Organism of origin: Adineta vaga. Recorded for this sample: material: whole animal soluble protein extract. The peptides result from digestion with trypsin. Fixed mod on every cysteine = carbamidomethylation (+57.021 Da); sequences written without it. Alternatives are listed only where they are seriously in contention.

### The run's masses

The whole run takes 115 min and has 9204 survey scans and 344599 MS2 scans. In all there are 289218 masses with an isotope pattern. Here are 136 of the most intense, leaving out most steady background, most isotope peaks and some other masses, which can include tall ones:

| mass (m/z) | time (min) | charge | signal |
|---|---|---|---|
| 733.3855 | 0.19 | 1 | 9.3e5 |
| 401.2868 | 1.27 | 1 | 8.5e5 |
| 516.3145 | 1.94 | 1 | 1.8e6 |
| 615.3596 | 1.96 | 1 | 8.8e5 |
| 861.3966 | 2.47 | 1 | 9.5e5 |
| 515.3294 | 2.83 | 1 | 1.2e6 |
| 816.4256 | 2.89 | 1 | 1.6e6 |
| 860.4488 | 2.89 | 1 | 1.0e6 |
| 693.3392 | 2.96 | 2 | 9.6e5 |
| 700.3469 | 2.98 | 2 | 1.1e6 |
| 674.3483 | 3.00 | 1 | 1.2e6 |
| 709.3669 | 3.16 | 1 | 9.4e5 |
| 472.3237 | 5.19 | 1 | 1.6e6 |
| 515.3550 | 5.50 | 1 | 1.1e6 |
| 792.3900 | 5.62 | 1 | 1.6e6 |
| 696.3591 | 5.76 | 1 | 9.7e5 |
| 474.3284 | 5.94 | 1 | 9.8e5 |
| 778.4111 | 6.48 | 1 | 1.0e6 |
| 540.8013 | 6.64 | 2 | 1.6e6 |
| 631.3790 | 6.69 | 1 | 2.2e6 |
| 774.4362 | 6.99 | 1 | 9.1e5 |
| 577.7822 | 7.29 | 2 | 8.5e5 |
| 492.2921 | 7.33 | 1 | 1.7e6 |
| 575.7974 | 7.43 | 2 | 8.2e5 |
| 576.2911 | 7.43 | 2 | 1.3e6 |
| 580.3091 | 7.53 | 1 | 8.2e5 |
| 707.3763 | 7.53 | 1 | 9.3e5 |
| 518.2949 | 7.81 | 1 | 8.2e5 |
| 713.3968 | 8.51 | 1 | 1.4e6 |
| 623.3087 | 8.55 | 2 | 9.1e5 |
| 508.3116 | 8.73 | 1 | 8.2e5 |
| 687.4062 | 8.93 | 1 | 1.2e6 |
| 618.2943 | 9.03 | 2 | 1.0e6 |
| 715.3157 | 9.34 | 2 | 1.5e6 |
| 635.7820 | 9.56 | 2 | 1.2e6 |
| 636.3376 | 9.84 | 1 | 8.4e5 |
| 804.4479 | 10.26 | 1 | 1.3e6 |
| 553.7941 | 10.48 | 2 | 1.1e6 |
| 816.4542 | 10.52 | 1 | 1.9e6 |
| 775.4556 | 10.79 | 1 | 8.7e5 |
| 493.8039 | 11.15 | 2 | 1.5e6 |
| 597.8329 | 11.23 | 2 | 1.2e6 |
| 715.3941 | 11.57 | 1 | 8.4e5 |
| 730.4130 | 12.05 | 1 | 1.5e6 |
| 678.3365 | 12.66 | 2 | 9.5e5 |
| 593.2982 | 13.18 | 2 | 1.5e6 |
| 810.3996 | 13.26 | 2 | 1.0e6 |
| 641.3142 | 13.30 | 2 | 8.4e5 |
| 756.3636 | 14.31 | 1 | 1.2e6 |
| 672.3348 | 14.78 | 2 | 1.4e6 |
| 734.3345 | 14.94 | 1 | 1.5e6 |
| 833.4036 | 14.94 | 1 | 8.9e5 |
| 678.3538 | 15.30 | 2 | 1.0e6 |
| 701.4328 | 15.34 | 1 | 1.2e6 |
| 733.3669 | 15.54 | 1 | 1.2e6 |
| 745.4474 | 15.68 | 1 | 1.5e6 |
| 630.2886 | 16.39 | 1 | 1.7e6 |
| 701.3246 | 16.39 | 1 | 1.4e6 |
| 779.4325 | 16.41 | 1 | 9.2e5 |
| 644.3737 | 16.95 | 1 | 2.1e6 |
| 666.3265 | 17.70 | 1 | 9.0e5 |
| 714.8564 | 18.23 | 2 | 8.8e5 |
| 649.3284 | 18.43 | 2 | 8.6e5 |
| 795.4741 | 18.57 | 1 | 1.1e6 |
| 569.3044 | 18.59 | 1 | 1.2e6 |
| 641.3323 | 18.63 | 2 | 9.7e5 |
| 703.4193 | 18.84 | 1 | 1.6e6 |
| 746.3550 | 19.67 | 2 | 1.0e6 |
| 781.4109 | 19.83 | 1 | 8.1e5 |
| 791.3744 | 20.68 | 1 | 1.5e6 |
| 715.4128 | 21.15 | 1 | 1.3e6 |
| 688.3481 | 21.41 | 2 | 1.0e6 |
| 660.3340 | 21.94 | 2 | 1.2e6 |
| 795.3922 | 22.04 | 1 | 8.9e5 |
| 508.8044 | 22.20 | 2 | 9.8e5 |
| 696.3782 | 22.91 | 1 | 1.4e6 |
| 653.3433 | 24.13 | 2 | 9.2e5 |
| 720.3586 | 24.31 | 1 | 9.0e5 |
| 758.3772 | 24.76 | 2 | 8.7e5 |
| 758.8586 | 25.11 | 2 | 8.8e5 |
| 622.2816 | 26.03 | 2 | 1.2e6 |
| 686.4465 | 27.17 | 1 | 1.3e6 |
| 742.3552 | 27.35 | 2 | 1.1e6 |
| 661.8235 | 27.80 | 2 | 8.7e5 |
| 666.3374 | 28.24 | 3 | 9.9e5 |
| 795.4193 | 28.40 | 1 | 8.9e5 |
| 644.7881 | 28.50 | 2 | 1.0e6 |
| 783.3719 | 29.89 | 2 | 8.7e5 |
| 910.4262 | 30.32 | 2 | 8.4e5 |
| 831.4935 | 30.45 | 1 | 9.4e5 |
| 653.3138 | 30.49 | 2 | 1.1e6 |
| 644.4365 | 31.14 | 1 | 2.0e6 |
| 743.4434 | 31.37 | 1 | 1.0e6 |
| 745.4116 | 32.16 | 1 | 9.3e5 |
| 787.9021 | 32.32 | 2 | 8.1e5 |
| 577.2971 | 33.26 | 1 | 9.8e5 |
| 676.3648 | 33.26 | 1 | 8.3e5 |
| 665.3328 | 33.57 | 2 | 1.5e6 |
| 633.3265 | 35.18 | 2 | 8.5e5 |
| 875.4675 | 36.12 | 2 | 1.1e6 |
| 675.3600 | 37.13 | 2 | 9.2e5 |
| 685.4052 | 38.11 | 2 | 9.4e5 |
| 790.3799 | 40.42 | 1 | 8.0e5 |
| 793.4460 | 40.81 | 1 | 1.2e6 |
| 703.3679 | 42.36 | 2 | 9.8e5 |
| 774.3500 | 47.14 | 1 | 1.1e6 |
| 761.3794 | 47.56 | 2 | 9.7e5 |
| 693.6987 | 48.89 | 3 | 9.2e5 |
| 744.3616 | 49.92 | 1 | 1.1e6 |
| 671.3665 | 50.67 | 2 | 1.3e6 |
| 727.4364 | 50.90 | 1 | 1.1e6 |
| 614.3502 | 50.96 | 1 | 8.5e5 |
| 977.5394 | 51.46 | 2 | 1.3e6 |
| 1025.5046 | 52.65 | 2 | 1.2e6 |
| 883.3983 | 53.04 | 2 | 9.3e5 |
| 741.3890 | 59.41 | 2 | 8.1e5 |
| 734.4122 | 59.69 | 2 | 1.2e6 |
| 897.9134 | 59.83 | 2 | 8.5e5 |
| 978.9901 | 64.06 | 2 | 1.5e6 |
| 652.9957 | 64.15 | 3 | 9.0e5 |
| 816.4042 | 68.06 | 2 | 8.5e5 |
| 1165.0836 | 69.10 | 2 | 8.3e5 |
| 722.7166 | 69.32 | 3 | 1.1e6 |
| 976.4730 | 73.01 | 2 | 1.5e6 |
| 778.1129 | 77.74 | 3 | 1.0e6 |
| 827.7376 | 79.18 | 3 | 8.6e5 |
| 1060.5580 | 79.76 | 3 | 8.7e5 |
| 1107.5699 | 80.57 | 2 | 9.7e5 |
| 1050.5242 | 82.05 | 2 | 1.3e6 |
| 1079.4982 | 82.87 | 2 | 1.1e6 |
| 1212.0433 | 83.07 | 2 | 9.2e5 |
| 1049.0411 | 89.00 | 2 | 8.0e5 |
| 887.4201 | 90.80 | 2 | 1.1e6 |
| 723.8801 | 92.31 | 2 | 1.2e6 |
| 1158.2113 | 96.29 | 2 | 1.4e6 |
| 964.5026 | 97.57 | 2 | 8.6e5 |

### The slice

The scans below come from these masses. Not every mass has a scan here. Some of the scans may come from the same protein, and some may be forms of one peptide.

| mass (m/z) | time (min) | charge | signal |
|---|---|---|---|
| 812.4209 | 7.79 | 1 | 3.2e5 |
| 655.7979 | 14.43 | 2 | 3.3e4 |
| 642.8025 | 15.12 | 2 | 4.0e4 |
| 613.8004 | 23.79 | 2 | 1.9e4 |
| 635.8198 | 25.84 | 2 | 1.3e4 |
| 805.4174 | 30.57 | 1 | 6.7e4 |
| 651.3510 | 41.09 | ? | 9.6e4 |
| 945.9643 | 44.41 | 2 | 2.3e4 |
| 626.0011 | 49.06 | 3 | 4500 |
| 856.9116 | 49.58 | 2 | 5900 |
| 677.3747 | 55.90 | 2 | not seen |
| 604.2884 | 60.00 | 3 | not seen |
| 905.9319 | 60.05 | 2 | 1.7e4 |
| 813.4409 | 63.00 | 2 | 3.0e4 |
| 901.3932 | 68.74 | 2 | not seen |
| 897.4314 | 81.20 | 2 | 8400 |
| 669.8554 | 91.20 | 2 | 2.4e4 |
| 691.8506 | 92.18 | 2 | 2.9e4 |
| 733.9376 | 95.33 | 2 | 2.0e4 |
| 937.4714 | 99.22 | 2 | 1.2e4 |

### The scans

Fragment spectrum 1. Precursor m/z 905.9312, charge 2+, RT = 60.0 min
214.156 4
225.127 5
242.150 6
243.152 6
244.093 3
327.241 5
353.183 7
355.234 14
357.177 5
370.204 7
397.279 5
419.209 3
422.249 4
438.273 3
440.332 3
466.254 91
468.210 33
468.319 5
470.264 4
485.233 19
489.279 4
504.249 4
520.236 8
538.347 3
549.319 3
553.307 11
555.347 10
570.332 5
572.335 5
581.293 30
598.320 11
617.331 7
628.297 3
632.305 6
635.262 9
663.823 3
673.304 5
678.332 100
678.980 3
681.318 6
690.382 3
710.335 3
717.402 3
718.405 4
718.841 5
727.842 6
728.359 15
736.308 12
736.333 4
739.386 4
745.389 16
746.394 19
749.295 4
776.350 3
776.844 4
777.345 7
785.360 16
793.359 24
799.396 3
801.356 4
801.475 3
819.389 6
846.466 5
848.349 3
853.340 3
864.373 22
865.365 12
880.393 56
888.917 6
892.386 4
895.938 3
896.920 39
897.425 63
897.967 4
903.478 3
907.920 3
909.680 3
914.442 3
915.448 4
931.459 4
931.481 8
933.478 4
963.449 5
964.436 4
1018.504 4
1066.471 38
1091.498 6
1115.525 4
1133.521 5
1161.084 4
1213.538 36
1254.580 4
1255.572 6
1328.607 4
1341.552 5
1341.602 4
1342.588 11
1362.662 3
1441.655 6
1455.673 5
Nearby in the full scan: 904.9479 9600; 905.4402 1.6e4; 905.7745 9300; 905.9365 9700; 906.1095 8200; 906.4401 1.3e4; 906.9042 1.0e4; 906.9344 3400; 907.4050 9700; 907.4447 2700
Fragment assignments: y4 (466.25), y6 +PD (678.33), y7 +D (793.36), y8 +S (880.39), y9 +W (1066.47), y10 +F (1213.54), y11^2 +L (663.82), y12 +D (1441.66), y13^2 +Q (785.36), b2 +QI (242.15), b3 +Q (370.20), b4 +D (485.23), b5 +L (598.32), b6 +F (745.39), b7 +W (931.46), b8 +S (1018.50), b9 +D (1133.52), y13-H2O^2 (776.35), y13-NH3^2 (776.84), b2-NH3 (225.13), b3-NH3 (353.18), b4-NH3 (468.21), b5-NH3 (581.29), b6-NH3 (728.36), b7-NH3 (914.44), b9-H2O (1115.53), a2 (214.16), a7 (903.48), precursor-H2O^2 (896.92), precursor-NH3^2 (897.43), int. QD (244.09), int. IQD (357.18), int. IQDL (470.26), int. QDLF (504.25), y13-NH3^2 isotope (777.35)
Peptide: QIQDLFWSDPDPHGR (99%)
Source protein: Serine/threonine-protein phosphatase with EF-hands (XAT740_LOCUS745, A0A813PLV4, Adineta ricciae)
Probably co-isolated: AGLILSYQVQTDSEER (2+, m/z 904.96): b4 (355.23), b5 (468.32), y4 (520.24), b6 (555.35), y5 (635.26), y6 (736.31), y7 (864.37), y9 (1091.50)

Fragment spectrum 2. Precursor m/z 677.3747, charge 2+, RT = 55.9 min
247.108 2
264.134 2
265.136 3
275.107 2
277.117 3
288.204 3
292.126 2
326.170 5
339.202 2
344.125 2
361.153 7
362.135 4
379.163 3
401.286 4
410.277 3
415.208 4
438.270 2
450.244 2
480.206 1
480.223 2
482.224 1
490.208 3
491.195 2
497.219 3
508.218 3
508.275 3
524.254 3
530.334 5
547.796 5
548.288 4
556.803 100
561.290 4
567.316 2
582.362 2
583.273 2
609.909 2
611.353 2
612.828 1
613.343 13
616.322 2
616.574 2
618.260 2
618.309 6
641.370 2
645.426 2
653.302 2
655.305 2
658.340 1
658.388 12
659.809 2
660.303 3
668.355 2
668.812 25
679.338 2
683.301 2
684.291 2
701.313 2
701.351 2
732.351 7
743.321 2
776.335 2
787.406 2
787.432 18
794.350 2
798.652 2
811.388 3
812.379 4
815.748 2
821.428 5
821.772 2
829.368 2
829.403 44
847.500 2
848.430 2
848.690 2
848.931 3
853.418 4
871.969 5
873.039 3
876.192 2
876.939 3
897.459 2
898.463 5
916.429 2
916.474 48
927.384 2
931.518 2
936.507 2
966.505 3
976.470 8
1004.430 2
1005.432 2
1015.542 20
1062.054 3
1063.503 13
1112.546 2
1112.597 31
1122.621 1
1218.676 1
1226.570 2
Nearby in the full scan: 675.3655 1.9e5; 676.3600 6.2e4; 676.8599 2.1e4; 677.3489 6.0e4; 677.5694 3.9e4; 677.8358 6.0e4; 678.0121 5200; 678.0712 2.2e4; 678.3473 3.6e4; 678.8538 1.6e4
Fragment assignments: y2 +LR (288.20), y3 +L (401.29), y4 +E (530.33), y5 +Q (658.39), y6 +E (787.43), y7 +E (916.47), y8 +V (1015.54), y8^2 (508.28), y9 +P (1112.60), y9^2 (556.80), y10^2 +L (613.34), b4 (339.20), b5 +V (438.27), b6 +E (567.32), y5-NH3 (641.37), y7-H2O (898.46), y9-H2O^2 (547.80), y9-NH3^2 (548.29), a5 (410.28), int. PVE (326.17), int. PVEEQ (583.27)
Peptide: AGLPVEEQELLR (99%)
Source protein: Serine/threonine-protein phosphatase with EF-hands (XAT740_LOCUS745, A0A813PLV4, Adineta ricciae)

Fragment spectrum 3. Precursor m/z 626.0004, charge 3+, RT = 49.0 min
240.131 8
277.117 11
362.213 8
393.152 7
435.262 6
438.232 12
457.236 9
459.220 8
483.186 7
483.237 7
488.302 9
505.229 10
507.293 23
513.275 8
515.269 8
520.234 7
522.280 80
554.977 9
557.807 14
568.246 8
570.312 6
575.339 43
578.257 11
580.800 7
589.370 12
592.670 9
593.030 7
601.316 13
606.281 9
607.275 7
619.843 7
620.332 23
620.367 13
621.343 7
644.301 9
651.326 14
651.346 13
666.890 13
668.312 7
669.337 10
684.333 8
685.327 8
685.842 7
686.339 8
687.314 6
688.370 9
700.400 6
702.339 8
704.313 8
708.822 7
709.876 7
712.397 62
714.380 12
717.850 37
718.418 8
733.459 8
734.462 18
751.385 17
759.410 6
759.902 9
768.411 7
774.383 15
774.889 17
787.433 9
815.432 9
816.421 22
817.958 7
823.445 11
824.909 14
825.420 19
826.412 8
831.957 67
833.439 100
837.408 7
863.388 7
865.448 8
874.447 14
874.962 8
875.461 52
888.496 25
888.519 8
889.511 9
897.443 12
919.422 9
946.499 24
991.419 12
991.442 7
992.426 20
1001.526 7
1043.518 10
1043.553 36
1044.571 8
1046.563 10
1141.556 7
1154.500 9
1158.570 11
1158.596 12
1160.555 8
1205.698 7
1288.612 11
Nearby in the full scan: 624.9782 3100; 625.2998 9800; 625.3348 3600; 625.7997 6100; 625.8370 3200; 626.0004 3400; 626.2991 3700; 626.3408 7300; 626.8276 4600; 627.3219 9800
Fragment assignments: -
Peptide: unknown

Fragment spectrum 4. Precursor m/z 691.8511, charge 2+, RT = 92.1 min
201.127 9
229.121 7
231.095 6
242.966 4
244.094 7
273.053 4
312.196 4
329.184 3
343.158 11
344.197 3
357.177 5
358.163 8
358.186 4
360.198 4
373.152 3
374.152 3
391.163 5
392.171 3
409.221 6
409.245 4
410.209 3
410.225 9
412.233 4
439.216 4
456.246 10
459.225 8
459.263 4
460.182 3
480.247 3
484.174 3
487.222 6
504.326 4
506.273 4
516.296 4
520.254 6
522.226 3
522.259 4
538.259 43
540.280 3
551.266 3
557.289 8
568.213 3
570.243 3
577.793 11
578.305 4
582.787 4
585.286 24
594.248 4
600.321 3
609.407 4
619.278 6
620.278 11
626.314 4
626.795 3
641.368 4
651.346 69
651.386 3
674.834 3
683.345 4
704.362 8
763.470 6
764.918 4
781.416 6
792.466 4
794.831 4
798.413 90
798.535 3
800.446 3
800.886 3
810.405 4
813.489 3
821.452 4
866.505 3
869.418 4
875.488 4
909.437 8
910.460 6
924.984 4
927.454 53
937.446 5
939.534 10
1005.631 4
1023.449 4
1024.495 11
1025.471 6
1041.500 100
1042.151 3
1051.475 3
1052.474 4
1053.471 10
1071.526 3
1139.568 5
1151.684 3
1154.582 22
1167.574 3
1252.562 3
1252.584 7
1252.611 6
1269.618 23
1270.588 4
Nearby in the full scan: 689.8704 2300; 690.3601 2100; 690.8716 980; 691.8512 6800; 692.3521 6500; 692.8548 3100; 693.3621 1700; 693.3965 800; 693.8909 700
Fragment assignments: y3 +SFR (409.22), y4 +E (538.26), y5 +L (651.35), y6 +F (798.41), y7 +E (927.45), y8 +N (1041.50), y9 +I (1154.58), y9^2 (577.79), y10 +D (1269.62), b2 +ID (229.12), b4 +IN (456.25), b5 +E (585.29), y4-H2O (520.25), y7-H2O (909.44), y10-NH3 (1252.58), y10-H2O^2 (626.31), y10-NH3^2 (626.80), b4-NH3 (439.22), a2 (201.13), a5 (557.29), precursor-NH3^2 (683.35), int. NE (244.09), int. DIN (343.16), int. INE (357.18), int. NEF-H2O (373.15), int. NEF (391.16)
Peptide: IDINEFLESFR (99%)
Source protein: a variant or close relative of Serine/threonine-protein phosphatase with EF-hands (XAT740_LOCUS745, A0A813PLV4, Adineta ricciae)

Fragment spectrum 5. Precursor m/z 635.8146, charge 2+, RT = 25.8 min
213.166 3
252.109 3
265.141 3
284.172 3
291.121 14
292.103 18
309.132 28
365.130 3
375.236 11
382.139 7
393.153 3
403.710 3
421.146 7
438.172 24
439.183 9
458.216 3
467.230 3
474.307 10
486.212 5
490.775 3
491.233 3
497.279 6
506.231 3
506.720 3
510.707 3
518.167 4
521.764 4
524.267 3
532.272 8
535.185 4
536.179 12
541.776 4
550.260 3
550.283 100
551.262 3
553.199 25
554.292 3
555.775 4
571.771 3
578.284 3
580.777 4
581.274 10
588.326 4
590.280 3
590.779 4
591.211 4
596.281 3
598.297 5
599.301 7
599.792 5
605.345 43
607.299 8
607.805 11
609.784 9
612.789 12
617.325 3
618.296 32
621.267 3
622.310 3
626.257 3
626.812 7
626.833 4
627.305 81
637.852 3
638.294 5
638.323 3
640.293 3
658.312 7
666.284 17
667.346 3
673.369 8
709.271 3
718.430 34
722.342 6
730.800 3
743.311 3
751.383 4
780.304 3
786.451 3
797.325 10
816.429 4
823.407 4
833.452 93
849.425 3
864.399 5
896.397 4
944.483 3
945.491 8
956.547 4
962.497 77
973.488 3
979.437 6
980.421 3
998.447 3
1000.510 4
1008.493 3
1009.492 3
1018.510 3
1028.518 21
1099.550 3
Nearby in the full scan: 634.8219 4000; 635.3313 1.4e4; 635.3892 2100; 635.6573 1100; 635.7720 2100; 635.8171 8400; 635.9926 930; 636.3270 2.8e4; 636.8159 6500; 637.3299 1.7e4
Fragment assignments: y3 +TVR (375.24), y4 +V (474.31), y5 +M (605.35), y6 +I (718.43), y7 +D (833.45), y8 +E (962.50), y9 +H (1099.55), y9^2 (550.28), y10^2 +N (607.30), b3 +GNH (309.13), b4 +E (438.17), b5 +D (553.20), b6 +I (666.28), b7 +M (797.33), b8 +V (896.40), y5-NH3 (588.33), y7-NH3 (816.43), y8-H2O (944.48), y9-NH3^2 (541.78), y10-H2O^2 (598.30), b3-H2O (291.12), b3-NH3 (292.10), b4-NH3 (421.15), b5-H2O (535.19), b5-NH3 (536.18), b7-NH3 (780.30), b9-H2O (979.44), b9-NH3 (980.42), a6 (638.29), precursor-H2O^2 (626.81), precursor-NH3^2 (627.31), int. NH (252.11), int. HED (382.14), y10^2 isotope (607.81)
Peptide: GNHEDIMVTVR (99%)
Source protein: Serine/threonine-protein phosphatase with EF-hands (XAT740_LOCUS745, A0A813PLV4, Adineta ricciae)

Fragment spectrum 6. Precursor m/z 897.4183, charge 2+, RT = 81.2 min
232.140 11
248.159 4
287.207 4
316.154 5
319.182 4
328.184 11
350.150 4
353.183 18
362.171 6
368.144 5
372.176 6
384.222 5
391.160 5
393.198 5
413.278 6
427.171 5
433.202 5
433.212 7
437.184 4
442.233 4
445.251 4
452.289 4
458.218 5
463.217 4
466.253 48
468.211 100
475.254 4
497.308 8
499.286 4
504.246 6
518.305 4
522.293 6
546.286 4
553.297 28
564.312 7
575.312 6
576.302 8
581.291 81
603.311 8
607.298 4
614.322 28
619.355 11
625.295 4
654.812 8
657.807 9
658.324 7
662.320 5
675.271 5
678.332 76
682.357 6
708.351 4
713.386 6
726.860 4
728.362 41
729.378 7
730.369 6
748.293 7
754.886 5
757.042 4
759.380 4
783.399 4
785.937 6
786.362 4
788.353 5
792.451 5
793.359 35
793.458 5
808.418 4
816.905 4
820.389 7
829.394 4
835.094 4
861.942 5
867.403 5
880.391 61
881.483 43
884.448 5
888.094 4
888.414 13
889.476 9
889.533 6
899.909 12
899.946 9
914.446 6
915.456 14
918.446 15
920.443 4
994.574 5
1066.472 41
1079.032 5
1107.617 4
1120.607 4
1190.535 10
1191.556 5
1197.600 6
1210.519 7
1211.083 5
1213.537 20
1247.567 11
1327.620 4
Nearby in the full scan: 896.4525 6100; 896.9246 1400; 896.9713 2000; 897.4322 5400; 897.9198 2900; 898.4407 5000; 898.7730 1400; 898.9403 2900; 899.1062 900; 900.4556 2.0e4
Against scan 1, the neutral mass is about 17.03 Da lighter. Recurring here: that scan's y4, y6, y7, y8 and y9. Shifted by that mass: that scan's b3 to 353.18, b4 to 468.21, b5 to 581.29, b6 to 728.36, b7 to 914.45.
Fragment assignments: y2 +GR (232.14), y4 +PH (466.25), y6 +PD (678.33), y7 +D (793.36), y8 +S (880.39), y9 +W (1066.47), b3 +(pyro)-QIQ (353.18), b4 +D (468.21), b5 +L (581.29), b6 +F (728.36), b7 +W (914.45), y11-H2O^2 (654.81), a5 (553.30), precursor-H2O^2 (888.41), int. QDLF (504.25)
Peptide: (pyro)-QIQDLFWSDPDPHGR (99%)
Source protein: Serine/threonine-protein phosphatase with EF-hands (XAT740_LOCUS745, A0A813PLV4, Adineta ricciae)

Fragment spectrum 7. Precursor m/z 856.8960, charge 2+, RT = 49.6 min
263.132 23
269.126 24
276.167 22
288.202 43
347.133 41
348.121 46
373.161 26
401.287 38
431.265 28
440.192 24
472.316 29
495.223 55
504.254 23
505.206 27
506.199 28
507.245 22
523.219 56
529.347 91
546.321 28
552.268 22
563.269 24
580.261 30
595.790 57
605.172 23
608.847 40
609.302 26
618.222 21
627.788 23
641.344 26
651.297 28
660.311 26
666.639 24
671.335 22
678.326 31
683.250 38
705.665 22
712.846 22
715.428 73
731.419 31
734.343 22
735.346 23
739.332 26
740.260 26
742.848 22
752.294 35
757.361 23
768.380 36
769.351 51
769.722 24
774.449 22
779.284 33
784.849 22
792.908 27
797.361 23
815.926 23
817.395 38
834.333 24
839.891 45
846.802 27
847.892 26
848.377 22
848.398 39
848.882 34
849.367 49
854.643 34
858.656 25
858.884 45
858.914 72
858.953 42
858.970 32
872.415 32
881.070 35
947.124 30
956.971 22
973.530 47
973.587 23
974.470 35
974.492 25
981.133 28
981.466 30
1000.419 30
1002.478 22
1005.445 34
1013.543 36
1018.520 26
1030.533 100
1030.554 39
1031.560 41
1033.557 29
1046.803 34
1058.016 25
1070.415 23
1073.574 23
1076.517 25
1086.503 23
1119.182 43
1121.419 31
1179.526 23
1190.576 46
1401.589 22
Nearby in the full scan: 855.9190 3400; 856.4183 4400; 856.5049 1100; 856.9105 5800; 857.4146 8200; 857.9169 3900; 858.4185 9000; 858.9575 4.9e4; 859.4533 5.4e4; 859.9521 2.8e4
Fragment assignments: y2 +IR (288.20), y3 +I (401.29), y4 +A (472.32), y5 +G (529.35), y6 +W (715.43), y9 +GSN (973.53), y10 +G (1030.53), y11 +C (1190.58), y11^2 (595.79), y13^2 +NY (734.34), b5 (523.22), b6 +C (683.25), b7 +G (740.26), y14-NH3^2 (769.35), b5-H2O (505.21), b8-H2O (779.28), a5 (495.22), precursor-H2O^2 (847.89), precursor-NH3^2 (848.38), precursor-H2O^2 isotope (848.40), precursor-NH3^2 isotope (848.88)
Peptide: SASNYCGGSNWGAIIR (99%)
Source protein: Serine/threonine-protein phosphatase with EF-hands (XAT740_LOCUS745, A0A813PLV4, Adineta ricciae)

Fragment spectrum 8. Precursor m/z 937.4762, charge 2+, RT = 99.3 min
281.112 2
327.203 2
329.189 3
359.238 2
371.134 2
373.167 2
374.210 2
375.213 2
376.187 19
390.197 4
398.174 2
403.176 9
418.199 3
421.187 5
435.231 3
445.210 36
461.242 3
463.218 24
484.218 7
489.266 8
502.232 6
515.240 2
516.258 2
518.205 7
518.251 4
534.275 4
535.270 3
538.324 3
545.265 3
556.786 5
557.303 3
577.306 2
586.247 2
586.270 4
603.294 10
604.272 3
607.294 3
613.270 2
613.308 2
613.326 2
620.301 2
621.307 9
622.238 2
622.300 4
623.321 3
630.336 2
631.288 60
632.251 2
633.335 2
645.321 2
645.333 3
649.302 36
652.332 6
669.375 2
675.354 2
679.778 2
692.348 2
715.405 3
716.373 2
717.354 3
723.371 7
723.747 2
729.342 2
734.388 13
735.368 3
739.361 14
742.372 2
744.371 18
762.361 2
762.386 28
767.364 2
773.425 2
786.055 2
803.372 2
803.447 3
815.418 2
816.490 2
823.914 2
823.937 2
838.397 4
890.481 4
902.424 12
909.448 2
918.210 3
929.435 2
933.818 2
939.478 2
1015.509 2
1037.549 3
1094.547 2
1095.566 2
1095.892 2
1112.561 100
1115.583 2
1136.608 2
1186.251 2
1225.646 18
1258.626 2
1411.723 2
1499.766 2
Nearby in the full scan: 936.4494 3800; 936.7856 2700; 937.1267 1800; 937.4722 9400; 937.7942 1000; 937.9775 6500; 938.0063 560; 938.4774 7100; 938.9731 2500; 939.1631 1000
Fragment assignments: y4 (390.20), y5 +V (489.27), y6 +Y (652.33), y7 +S (739.36), y8 +Y (902.42), y9 +L (1015.51), y10 +P (1112.56), y10^2 (556.79), y11 +L (1225.65), y11^2 (613.33), y12 +W (1411.72), b3 +DIF (376.19), b4 +S (463.22), b5 +W (649.30), b6 +L (762.39), y4-NH3 (373.17), y10-H2O (1094.55), b4-H2O (445.21), b5-H2O (631.29), b6-H2O (744.37), a5 (621.31), a6 (734.39), int. PLY (374.21), int. FSW-H2O (403.18), int. FSW (421.19), int. PLYS (461.24), int. PLYSYV (723.37)
Peptide: DIFSWLPLYSYVDAGK (99%)
Source protein: a variant or close relative of Serine/threonine-protein phosphatase with EF-hands (XAT740_LOCUS745, A0A813PLV4, Adineta ricciae)

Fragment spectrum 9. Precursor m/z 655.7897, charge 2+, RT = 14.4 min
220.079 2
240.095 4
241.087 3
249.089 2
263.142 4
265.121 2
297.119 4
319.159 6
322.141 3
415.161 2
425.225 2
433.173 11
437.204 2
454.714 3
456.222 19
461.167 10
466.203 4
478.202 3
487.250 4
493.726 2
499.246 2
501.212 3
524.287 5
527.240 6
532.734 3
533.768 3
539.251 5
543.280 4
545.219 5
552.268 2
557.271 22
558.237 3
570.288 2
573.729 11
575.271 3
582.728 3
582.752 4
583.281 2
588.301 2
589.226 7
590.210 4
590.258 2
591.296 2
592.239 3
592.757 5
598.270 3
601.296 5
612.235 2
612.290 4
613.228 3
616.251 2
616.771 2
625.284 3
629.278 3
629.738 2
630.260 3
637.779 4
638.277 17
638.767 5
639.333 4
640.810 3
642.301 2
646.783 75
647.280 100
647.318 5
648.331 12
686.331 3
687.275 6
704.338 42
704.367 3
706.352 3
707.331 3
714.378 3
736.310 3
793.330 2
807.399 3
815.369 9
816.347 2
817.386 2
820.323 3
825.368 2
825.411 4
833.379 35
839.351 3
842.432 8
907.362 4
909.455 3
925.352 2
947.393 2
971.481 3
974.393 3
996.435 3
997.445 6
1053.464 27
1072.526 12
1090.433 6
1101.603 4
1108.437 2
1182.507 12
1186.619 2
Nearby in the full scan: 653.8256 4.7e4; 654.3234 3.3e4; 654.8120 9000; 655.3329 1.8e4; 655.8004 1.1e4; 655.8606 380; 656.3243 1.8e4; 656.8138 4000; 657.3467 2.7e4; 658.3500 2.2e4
Fragment assignments: y3 +DGK (319.16), y4 +H (456.22), y5 +T (557.27), y6 +F (704.34), y7 +E (833.38), y8 +Y (996.44), y9 +G (1053.46), y9^2 (527.24), y10 +E (1182.51), b4 (478.20), b10^2 (582.73), y5-H2O (539.25), y6-H2O (686.33), y7-H2O (815.37), y7-NH3 (816.35), y10-H2O^2 (582.75), b2-H2O (240.10), b3-H2O (297.12), b4-NH3 (461.17), b5-H2O (589.23), b5-NH3 (590.21), b8-H2O (974.39), b9-H2O^2 (545.22), b10-H2O^2 (573.73), precursor-H2O^2 (646.78), precursor-NH3^2 (647.28), int. FTHD (501.21)
Peptide: QEGYEFTHDGK (99%)
Source protein: Serine/threonine-protein phosphatase with EF-hands (XAT740_LOCUS745, A0A813PLV4, Adineta ricciae)

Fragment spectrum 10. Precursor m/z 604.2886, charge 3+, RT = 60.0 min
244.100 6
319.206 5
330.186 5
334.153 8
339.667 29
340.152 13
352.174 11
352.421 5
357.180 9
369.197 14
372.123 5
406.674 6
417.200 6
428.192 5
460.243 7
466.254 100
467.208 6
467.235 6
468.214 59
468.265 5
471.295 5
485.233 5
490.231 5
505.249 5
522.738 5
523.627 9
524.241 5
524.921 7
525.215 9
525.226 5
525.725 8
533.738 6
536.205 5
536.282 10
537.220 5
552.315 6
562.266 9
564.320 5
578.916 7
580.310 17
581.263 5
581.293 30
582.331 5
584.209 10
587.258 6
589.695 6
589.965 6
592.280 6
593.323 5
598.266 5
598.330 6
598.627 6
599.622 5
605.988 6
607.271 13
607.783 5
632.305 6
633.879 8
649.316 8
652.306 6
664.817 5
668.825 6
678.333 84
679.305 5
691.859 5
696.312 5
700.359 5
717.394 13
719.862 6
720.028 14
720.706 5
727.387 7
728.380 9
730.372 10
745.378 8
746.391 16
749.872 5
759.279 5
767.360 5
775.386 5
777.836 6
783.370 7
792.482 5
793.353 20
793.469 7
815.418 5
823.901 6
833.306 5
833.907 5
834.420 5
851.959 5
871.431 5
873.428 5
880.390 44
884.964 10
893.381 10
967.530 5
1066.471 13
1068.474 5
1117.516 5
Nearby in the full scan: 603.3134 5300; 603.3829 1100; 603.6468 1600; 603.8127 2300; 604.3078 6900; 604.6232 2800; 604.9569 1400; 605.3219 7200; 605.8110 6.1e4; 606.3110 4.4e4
Same neutral mass as scan 1, in a different charge state and at about the same time. Shared peaks include that scan's b4, b5, b6, y4, y6, y7, y8 and y9.
Fragment assignments: y3 +HGR (369.20), y4 +P (466.25), y6 +PD (678.33), y6^2 (339.67), y7 +D (793.35), y8 +S (880.39), y9 +W (1066.47), y9^2 (533.74), y10^2 +F (607.27), b4 (485.23), b5 +L (598.33), b6 +F (745.38), y3-NH3 (352.17), y9-NH3^2 (525.23), y10-H2O^2 (598.27), b4-NH3 (468.21), b5-H2O (580.31), b5-NH3 (581.29), b6-H2O (727.39), a6 (717.39), int. FW (334.15), int. DLFW (562.27)
Peptide: QIQDLFWSDPDPHGR (99%)
Source protein: Serine/threonine-protein phosphatase with EF-hands (XAT740_LOCUS745, A0A813PLV4, Adineta ricciae)

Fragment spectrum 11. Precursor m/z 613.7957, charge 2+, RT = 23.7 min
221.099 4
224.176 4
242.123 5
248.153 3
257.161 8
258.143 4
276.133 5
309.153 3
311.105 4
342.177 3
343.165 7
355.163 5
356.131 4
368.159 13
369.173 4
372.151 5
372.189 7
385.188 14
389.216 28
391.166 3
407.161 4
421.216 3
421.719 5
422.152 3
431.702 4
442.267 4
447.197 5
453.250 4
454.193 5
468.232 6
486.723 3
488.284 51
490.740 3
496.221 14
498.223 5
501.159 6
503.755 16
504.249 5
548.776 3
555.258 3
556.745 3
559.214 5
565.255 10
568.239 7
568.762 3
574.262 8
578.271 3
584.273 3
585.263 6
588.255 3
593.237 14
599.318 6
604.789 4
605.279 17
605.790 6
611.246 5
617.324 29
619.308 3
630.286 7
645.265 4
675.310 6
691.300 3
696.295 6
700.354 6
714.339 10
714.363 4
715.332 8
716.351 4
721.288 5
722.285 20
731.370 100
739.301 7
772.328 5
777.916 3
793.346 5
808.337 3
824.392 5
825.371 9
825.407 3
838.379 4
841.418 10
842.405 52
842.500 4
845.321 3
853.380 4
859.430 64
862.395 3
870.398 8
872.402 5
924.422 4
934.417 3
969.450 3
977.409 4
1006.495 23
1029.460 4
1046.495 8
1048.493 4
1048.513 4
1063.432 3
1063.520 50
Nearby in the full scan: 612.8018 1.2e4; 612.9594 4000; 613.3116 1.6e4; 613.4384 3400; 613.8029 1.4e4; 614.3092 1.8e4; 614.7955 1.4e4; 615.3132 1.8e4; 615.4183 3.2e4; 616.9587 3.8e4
Fragment assignments: y3 +NQK (389.22), y4 +V (488.28), y5 +E (617.32), y6 +N (731.37), y7 +Q (859.43), y8 +F (1006.50), y8^2 (503.76), y9 +G (1063.52), b3 +YGF (368.16), b4 +Q (496.22), b6 +NE (739.30), b7 +V (838.38), y2-H2O (257.16), y2-NH3 (258.14), y3-NH3 (372.19), y5-H2O (599.32), y6-NH3 (714.34), y7-H2O (841.42), y7-NH3 (842.41), y7-H2O^2 (421.22), y9-NH3 (1046.50), b5-NH3 (593.24), b6-H2O (721.29), b6-NH3 (722.29), b8-H2O (934.42), precursor-H2O^2 (604.79), precursor-NH3^2 (605.28), int. FQ (276.13), int. VNQ (342.18), int. NEV (343.17), int. QNE (372.15), int. GFQN (447.20)
Peptide: YGFQNEVNQK (99%)
Source protein: a variant or close relative of Serine/threonine-protein phosphatase with EF-hands (XAT740_LOCUS745, A0A813PLV4, Adineta ricciae)

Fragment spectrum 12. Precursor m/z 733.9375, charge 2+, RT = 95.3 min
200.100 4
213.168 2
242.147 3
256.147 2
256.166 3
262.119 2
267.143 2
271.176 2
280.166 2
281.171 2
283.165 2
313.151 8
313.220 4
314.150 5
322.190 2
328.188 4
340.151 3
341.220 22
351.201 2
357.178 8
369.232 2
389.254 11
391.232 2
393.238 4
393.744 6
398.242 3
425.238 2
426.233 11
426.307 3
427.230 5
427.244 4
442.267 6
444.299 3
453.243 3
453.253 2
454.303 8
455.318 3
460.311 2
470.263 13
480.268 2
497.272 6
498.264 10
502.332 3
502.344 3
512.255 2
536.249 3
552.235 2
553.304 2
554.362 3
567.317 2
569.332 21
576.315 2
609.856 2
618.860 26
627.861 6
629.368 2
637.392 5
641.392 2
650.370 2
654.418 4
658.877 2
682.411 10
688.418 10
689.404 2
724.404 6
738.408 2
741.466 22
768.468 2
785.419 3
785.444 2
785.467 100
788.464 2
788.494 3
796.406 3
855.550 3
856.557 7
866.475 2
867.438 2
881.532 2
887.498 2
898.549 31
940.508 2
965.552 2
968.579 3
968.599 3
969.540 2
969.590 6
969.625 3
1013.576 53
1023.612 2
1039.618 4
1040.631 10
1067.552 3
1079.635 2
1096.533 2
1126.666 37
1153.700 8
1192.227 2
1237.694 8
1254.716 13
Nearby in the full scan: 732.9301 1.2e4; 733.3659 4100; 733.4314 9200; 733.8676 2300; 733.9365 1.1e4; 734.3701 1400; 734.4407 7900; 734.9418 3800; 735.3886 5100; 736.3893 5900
Fragment assignments: y3 +TLR (389.25), y4 +L (502.33), y5 +W (688.42), y6 +P (785.47), y6^2 (393.24), y7 +L (898.55), y8 +D (1013.58), y9 +L (1126.67), y10 +Q (1254.72), y10^2 (627.86), b3 +VLQ (341.22), b4 +L (454.30), b5 +D (569.33), b6 +L (682.41), b8 +PW (965.55), y2-NH3 (271.18), y7-NH3 (881.53), y10-NH3 (1237.69), y10-H2O^2 (618.86), a3 (313.22), a4 (426.31), a6 (654.42), int. QLD (357.18), int. LQLD (470.26)
Peptide: VLQLDLPWLTLR (99%)
Source protein: Serine/threonine-protein phosphatase with EF-hands (XAT740_LOCUS745, A0A813PLV4, Adineta ricciae)

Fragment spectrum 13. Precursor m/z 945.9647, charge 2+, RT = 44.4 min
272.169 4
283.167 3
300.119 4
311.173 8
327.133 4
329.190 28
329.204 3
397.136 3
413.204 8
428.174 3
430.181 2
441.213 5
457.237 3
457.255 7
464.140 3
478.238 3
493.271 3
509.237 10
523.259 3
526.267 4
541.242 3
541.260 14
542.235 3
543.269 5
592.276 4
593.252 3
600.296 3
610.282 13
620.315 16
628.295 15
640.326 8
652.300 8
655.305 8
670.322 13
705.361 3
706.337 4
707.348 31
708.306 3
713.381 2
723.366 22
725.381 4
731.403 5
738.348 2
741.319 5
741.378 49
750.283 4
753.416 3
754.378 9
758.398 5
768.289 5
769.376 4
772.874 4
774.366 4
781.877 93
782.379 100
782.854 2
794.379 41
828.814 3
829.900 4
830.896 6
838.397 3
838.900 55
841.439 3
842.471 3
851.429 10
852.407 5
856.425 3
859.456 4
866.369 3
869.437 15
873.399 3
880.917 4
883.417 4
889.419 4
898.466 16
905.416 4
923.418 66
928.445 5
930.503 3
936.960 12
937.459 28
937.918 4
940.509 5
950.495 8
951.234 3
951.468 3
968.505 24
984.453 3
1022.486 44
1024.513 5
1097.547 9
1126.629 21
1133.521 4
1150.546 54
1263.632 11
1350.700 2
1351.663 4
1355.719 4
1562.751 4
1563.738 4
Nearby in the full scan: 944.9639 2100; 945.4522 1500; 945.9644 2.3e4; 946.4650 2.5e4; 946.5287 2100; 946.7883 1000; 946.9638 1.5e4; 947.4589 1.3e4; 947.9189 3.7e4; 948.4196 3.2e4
Fragment assignments: y2 +PR (272.17), y3 +G (329.19), y4 +Q (457.26), y5 +Y (620.32), y6 +S (707.35), y7 +S (794.38), y8 +E (923.42), y9 +V (1022.49), y10 +Q (1150.55), y11 +I (1263.63), y14^2 +PDS (781.88), y15^2 +N (838.90), y16^2 +T (889.42), b5 (541.26), b6 +S (628.30), b7 +I (741.38), b8 +Q (869.44), b9 +V (968.51), b10 +E (1097.55), b14 (1562.75), y8-H2O (905.42), y10-NH3 (1133.52), y14-H2O^2 (772.87), y15-H2O^2 (829.90), y16-NH3^2 (880.92), b3-H2O (311.17), b6-H2O (610.28), b7-H2O (723.37), b8-H2O (851.43), b8-NH3 (852.41), b9-H2O (950.50), b9-NH3 (951.47), a6 (600.30), a7 (713.38), a8 (841.44), a9 (940.51), precursor-H2O^2 (936.96), precursor-NH3^2 (937.46), int. PDS (300.12), int. PDSI (413.20), int. TNPD (428.17), int. PDSIQV (640.33), y14^2 isotope (782.38)
Peptide: LTNPDSIQVESSYQGPR (99%)
Source protein: Serine/threonine-protein phosphatase with EF-hands (XAT740_LOCUS745, A0A813PLV4, Adineta ricciae)

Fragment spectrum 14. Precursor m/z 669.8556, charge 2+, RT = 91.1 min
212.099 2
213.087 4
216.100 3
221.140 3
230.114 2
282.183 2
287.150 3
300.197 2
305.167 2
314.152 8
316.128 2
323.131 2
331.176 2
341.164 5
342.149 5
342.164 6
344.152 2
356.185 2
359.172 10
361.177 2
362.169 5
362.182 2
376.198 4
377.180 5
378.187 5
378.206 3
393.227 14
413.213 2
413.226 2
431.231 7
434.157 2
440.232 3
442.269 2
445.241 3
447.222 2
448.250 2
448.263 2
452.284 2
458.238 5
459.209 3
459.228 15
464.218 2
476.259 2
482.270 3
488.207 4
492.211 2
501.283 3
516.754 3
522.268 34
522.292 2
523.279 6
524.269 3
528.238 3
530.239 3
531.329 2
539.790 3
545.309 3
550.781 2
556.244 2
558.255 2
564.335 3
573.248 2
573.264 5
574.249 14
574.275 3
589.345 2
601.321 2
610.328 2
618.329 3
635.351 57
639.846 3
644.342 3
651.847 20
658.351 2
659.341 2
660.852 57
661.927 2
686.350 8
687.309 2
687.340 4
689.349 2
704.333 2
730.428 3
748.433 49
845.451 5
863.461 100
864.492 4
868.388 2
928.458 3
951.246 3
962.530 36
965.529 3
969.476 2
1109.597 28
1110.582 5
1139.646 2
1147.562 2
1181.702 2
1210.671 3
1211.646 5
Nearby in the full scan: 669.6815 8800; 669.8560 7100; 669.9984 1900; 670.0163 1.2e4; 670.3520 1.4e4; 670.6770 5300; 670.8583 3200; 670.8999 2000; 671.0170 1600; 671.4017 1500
Fragment assignments: -
Peptide: unknown

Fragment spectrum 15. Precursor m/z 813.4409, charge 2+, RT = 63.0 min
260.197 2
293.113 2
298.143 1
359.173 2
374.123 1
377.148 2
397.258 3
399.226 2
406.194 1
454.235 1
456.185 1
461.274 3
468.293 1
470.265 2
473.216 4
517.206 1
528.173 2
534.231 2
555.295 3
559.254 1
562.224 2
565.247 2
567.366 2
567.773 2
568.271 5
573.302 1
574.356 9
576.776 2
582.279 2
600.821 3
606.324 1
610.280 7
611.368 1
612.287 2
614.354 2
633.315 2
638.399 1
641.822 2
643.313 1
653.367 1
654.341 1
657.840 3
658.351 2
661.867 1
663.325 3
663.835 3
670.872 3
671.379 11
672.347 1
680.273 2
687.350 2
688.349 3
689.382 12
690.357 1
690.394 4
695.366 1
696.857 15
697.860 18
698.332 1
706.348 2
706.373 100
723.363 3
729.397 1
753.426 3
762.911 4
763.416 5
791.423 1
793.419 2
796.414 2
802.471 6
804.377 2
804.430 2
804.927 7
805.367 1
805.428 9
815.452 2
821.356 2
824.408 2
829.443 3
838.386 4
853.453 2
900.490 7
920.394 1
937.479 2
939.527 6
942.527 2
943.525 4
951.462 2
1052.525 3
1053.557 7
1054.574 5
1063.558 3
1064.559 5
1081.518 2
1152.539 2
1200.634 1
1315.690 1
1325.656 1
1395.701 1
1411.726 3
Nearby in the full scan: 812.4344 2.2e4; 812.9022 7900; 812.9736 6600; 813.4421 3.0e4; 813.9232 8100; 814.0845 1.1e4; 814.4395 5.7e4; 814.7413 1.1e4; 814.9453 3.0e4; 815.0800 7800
Fragment assignments: -
Peptide: not identified

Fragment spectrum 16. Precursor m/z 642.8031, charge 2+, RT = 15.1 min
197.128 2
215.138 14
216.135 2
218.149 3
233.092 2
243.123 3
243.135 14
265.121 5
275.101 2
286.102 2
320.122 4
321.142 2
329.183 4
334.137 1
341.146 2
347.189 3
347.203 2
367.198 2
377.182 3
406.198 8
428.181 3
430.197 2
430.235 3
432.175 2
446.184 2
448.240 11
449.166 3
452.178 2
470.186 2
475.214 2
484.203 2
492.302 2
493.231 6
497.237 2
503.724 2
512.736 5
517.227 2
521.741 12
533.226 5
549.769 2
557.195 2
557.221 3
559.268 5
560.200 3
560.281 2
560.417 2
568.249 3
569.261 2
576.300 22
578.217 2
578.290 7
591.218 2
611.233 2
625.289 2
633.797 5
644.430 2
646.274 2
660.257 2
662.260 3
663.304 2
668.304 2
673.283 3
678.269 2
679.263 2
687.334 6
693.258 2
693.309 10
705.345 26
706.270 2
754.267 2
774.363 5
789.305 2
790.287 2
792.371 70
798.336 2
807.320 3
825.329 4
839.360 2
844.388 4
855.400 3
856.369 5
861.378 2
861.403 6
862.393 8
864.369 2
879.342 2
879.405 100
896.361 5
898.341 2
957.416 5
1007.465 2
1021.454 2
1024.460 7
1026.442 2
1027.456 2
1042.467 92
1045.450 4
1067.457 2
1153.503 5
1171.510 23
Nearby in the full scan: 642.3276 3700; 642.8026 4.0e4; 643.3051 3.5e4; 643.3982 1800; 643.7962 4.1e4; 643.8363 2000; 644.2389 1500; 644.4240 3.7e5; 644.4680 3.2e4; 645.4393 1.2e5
Fragment assignments: y2 +AK (218.15), y3 +E (347.19), y4 +T (448.24), y5 +Q (576.30), y6 +E (705.35), y7 +S (792.37), y8 +S (879.41), y9 +Y (1042.47), y9^2 (521.74), y10 +E (1171.51), b2 +LE (243.14), b3 +Y (406.20), b4 +S (493.23), b9 (1067.46), y3-H2O (329.18), y4-H2O (430.24), y5-NH3 (559.27), y6-H2O (687.33), y7-H2O (774.36), y8-H2O (861.40), y8-NH3 (862.39), y9-H2O (1024.46), y9-H2O^2 (512.74), y10-H2O (1153.50), b4-H2O (475.21), a2 (215.14), precursor-H2O^2 (633.80), int. QTEA (430.20), int. SSEQ (432.18)
Peptide: LEYSSEQTEAK (99%)
Source protein: Serine/threonine-protein phosphatase with EF-hands (XAT740_LOCUS745, A0A813PLV4, Adineta ricciae)

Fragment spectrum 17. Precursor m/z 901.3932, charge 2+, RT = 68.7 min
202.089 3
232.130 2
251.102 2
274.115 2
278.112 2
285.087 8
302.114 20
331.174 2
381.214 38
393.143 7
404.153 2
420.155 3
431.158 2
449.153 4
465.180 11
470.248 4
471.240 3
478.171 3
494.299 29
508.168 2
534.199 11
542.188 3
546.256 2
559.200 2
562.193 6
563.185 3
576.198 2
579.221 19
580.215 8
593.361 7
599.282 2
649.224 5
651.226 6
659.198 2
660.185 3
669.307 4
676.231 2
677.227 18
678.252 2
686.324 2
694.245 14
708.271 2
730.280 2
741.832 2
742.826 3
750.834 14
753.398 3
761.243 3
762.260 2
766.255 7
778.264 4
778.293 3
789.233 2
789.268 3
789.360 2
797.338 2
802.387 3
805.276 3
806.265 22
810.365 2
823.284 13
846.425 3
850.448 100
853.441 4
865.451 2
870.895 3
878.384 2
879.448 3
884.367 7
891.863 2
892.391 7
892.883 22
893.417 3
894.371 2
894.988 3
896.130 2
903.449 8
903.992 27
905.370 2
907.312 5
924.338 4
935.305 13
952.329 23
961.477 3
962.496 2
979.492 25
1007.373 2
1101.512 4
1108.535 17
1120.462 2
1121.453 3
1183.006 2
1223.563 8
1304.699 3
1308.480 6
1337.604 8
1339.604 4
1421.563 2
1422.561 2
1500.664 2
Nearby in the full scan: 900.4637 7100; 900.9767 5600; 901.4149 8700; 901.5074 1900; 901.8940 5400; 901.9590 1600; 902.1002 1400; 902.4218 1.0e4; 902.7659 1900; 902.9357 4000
Fragment assignments: y3 +SFK (381.21), y4 +I (494.30), y5 +V (593.36), y6 +C (753.40), y7 +P (850.45), y8 +E (979.49), y9 +E (1108.54), y10 +D (1223.56), y11 +N (1337.60), y11^2 (669.31), y12 +Y (1500.66), y12^2 (750.83), b2 +WD (302.11), b3 +Y (465.18), b4 +N (579.22), b5 +D (694.25), b6 +E (823.28), b7 +E (952.33), b10 +PCV (1308.48), b11 +I (1421.56), y8-H2O (961.48), y9-NH3^2 (546.26), y12-H2O^2 (741.83), b4-NH3 (562.19), b5-H2O (676.23), b5-NH3 (677.23), b6-H2O (805.28), b6-NH3 (806.27), b7-NH3 (935.31), a2 (274.12), a7 (924.34), precursor-H2O^2 (892.39), precursor-NH3^2 (892.88), int. YN (278.11), int. DYN (393.14), int. DYND (508.17), b11 isotope (1422.56)
Peptide: WDYNDEEPCVISFK (99%)
Source protein: Serine/threonine-protein phosphatase with EF-hands (XAT740_LOCUS745, A0A813PLV4, Adineta ricciae)

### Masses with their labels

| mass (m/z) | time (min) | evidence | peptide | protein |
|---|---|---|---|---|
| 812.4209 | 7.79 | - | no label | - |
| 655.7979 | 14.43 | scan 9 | QEGYEFTHDGK | Serine/threonine-protein phosphatase with EF-hands (A0A813PLV4) |
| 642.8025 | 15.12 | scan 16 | LEYSSEQTEAK | Serine/threonine-protein phosphatase with EF-hands (A0A813PLV4) |
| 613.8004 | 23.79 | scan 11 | YGFQNEVNQK | a variant or close relative of Serine/threonine-protein phosphatase with EF-hands (A0A813PLV4) |
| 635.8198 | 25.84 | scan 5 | GNHEDIMVTVR | Serine/threonine-protein phosphatase with EF-hands (A0A813PLV4) |
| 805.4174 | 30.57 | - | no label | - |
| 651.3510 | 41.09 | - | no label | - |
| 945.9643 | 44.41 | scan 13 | LTNPDSIQVESSYQGPR | Serine/threonine-protein phosphatase with EF-hands (A0A813PLV4) |
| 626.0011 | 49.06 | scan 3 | no label | - |
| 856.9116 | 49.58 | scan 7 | SASNYCGGSNWGAIIR | Serine/threonine-protein phosphatase with EF-hands (A0A813PLV4) |
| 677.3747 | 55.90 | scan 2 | AGLPVEEQELLR | Serine/threonine-protein phosphatase with EF-hands (A0A813PLV4) |
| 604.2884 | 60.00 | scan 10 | QIQDLFWSDPDPHGR | Serine/threonine-protein phosphatase with EF-hands (A0A813PLV4) |
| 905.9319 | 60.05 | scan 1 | QIQDLFWSDPDPHGR | Serine/threonine-protein phosphatase with EF-hands (A0A813PLV4) |
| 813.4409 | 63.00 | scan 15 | no label | - |
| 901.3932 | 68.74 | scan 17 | WDYNDEEPCVISFK | Serine/threonine-protein phosphatase with EF-hands (A0A813PLV4) |
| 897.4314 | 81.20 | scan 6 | (pyro)-QIQDLFWSDPDPHGR | Serine/threonine-protein phosphatase with EF-hands (A0A813PLV4) |
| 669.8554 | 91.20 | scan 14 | no label | - |
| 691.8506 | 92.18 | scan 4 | IDINEFLESFR | a variant or close relative of Serine/threonine-protein phosphatase with EF-hands (A0A813PLV4) |
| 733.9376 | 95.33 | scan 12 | VLQLDLPWLTLR | Serine/threonine-protein phosphatase with EF-hands (A0A813PLV4) |
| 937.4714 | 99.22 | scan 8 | DIFSWLPLYSYVDAGK | a variant or close relative of Serine/threonine-protein phosphatase with EF-hands (A0A813PLV4) |

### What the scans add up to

- Scans 1, 2, 4, 5, 6, 7, 8, 9, 10, 11, 12, 13, 16 and 17: 12 peptides of Serine/threonine-protein phosphatase with EF-hands (XAT740_LOCUS745, A0A813PLV4, Adineta ricciae) or of its close relatives.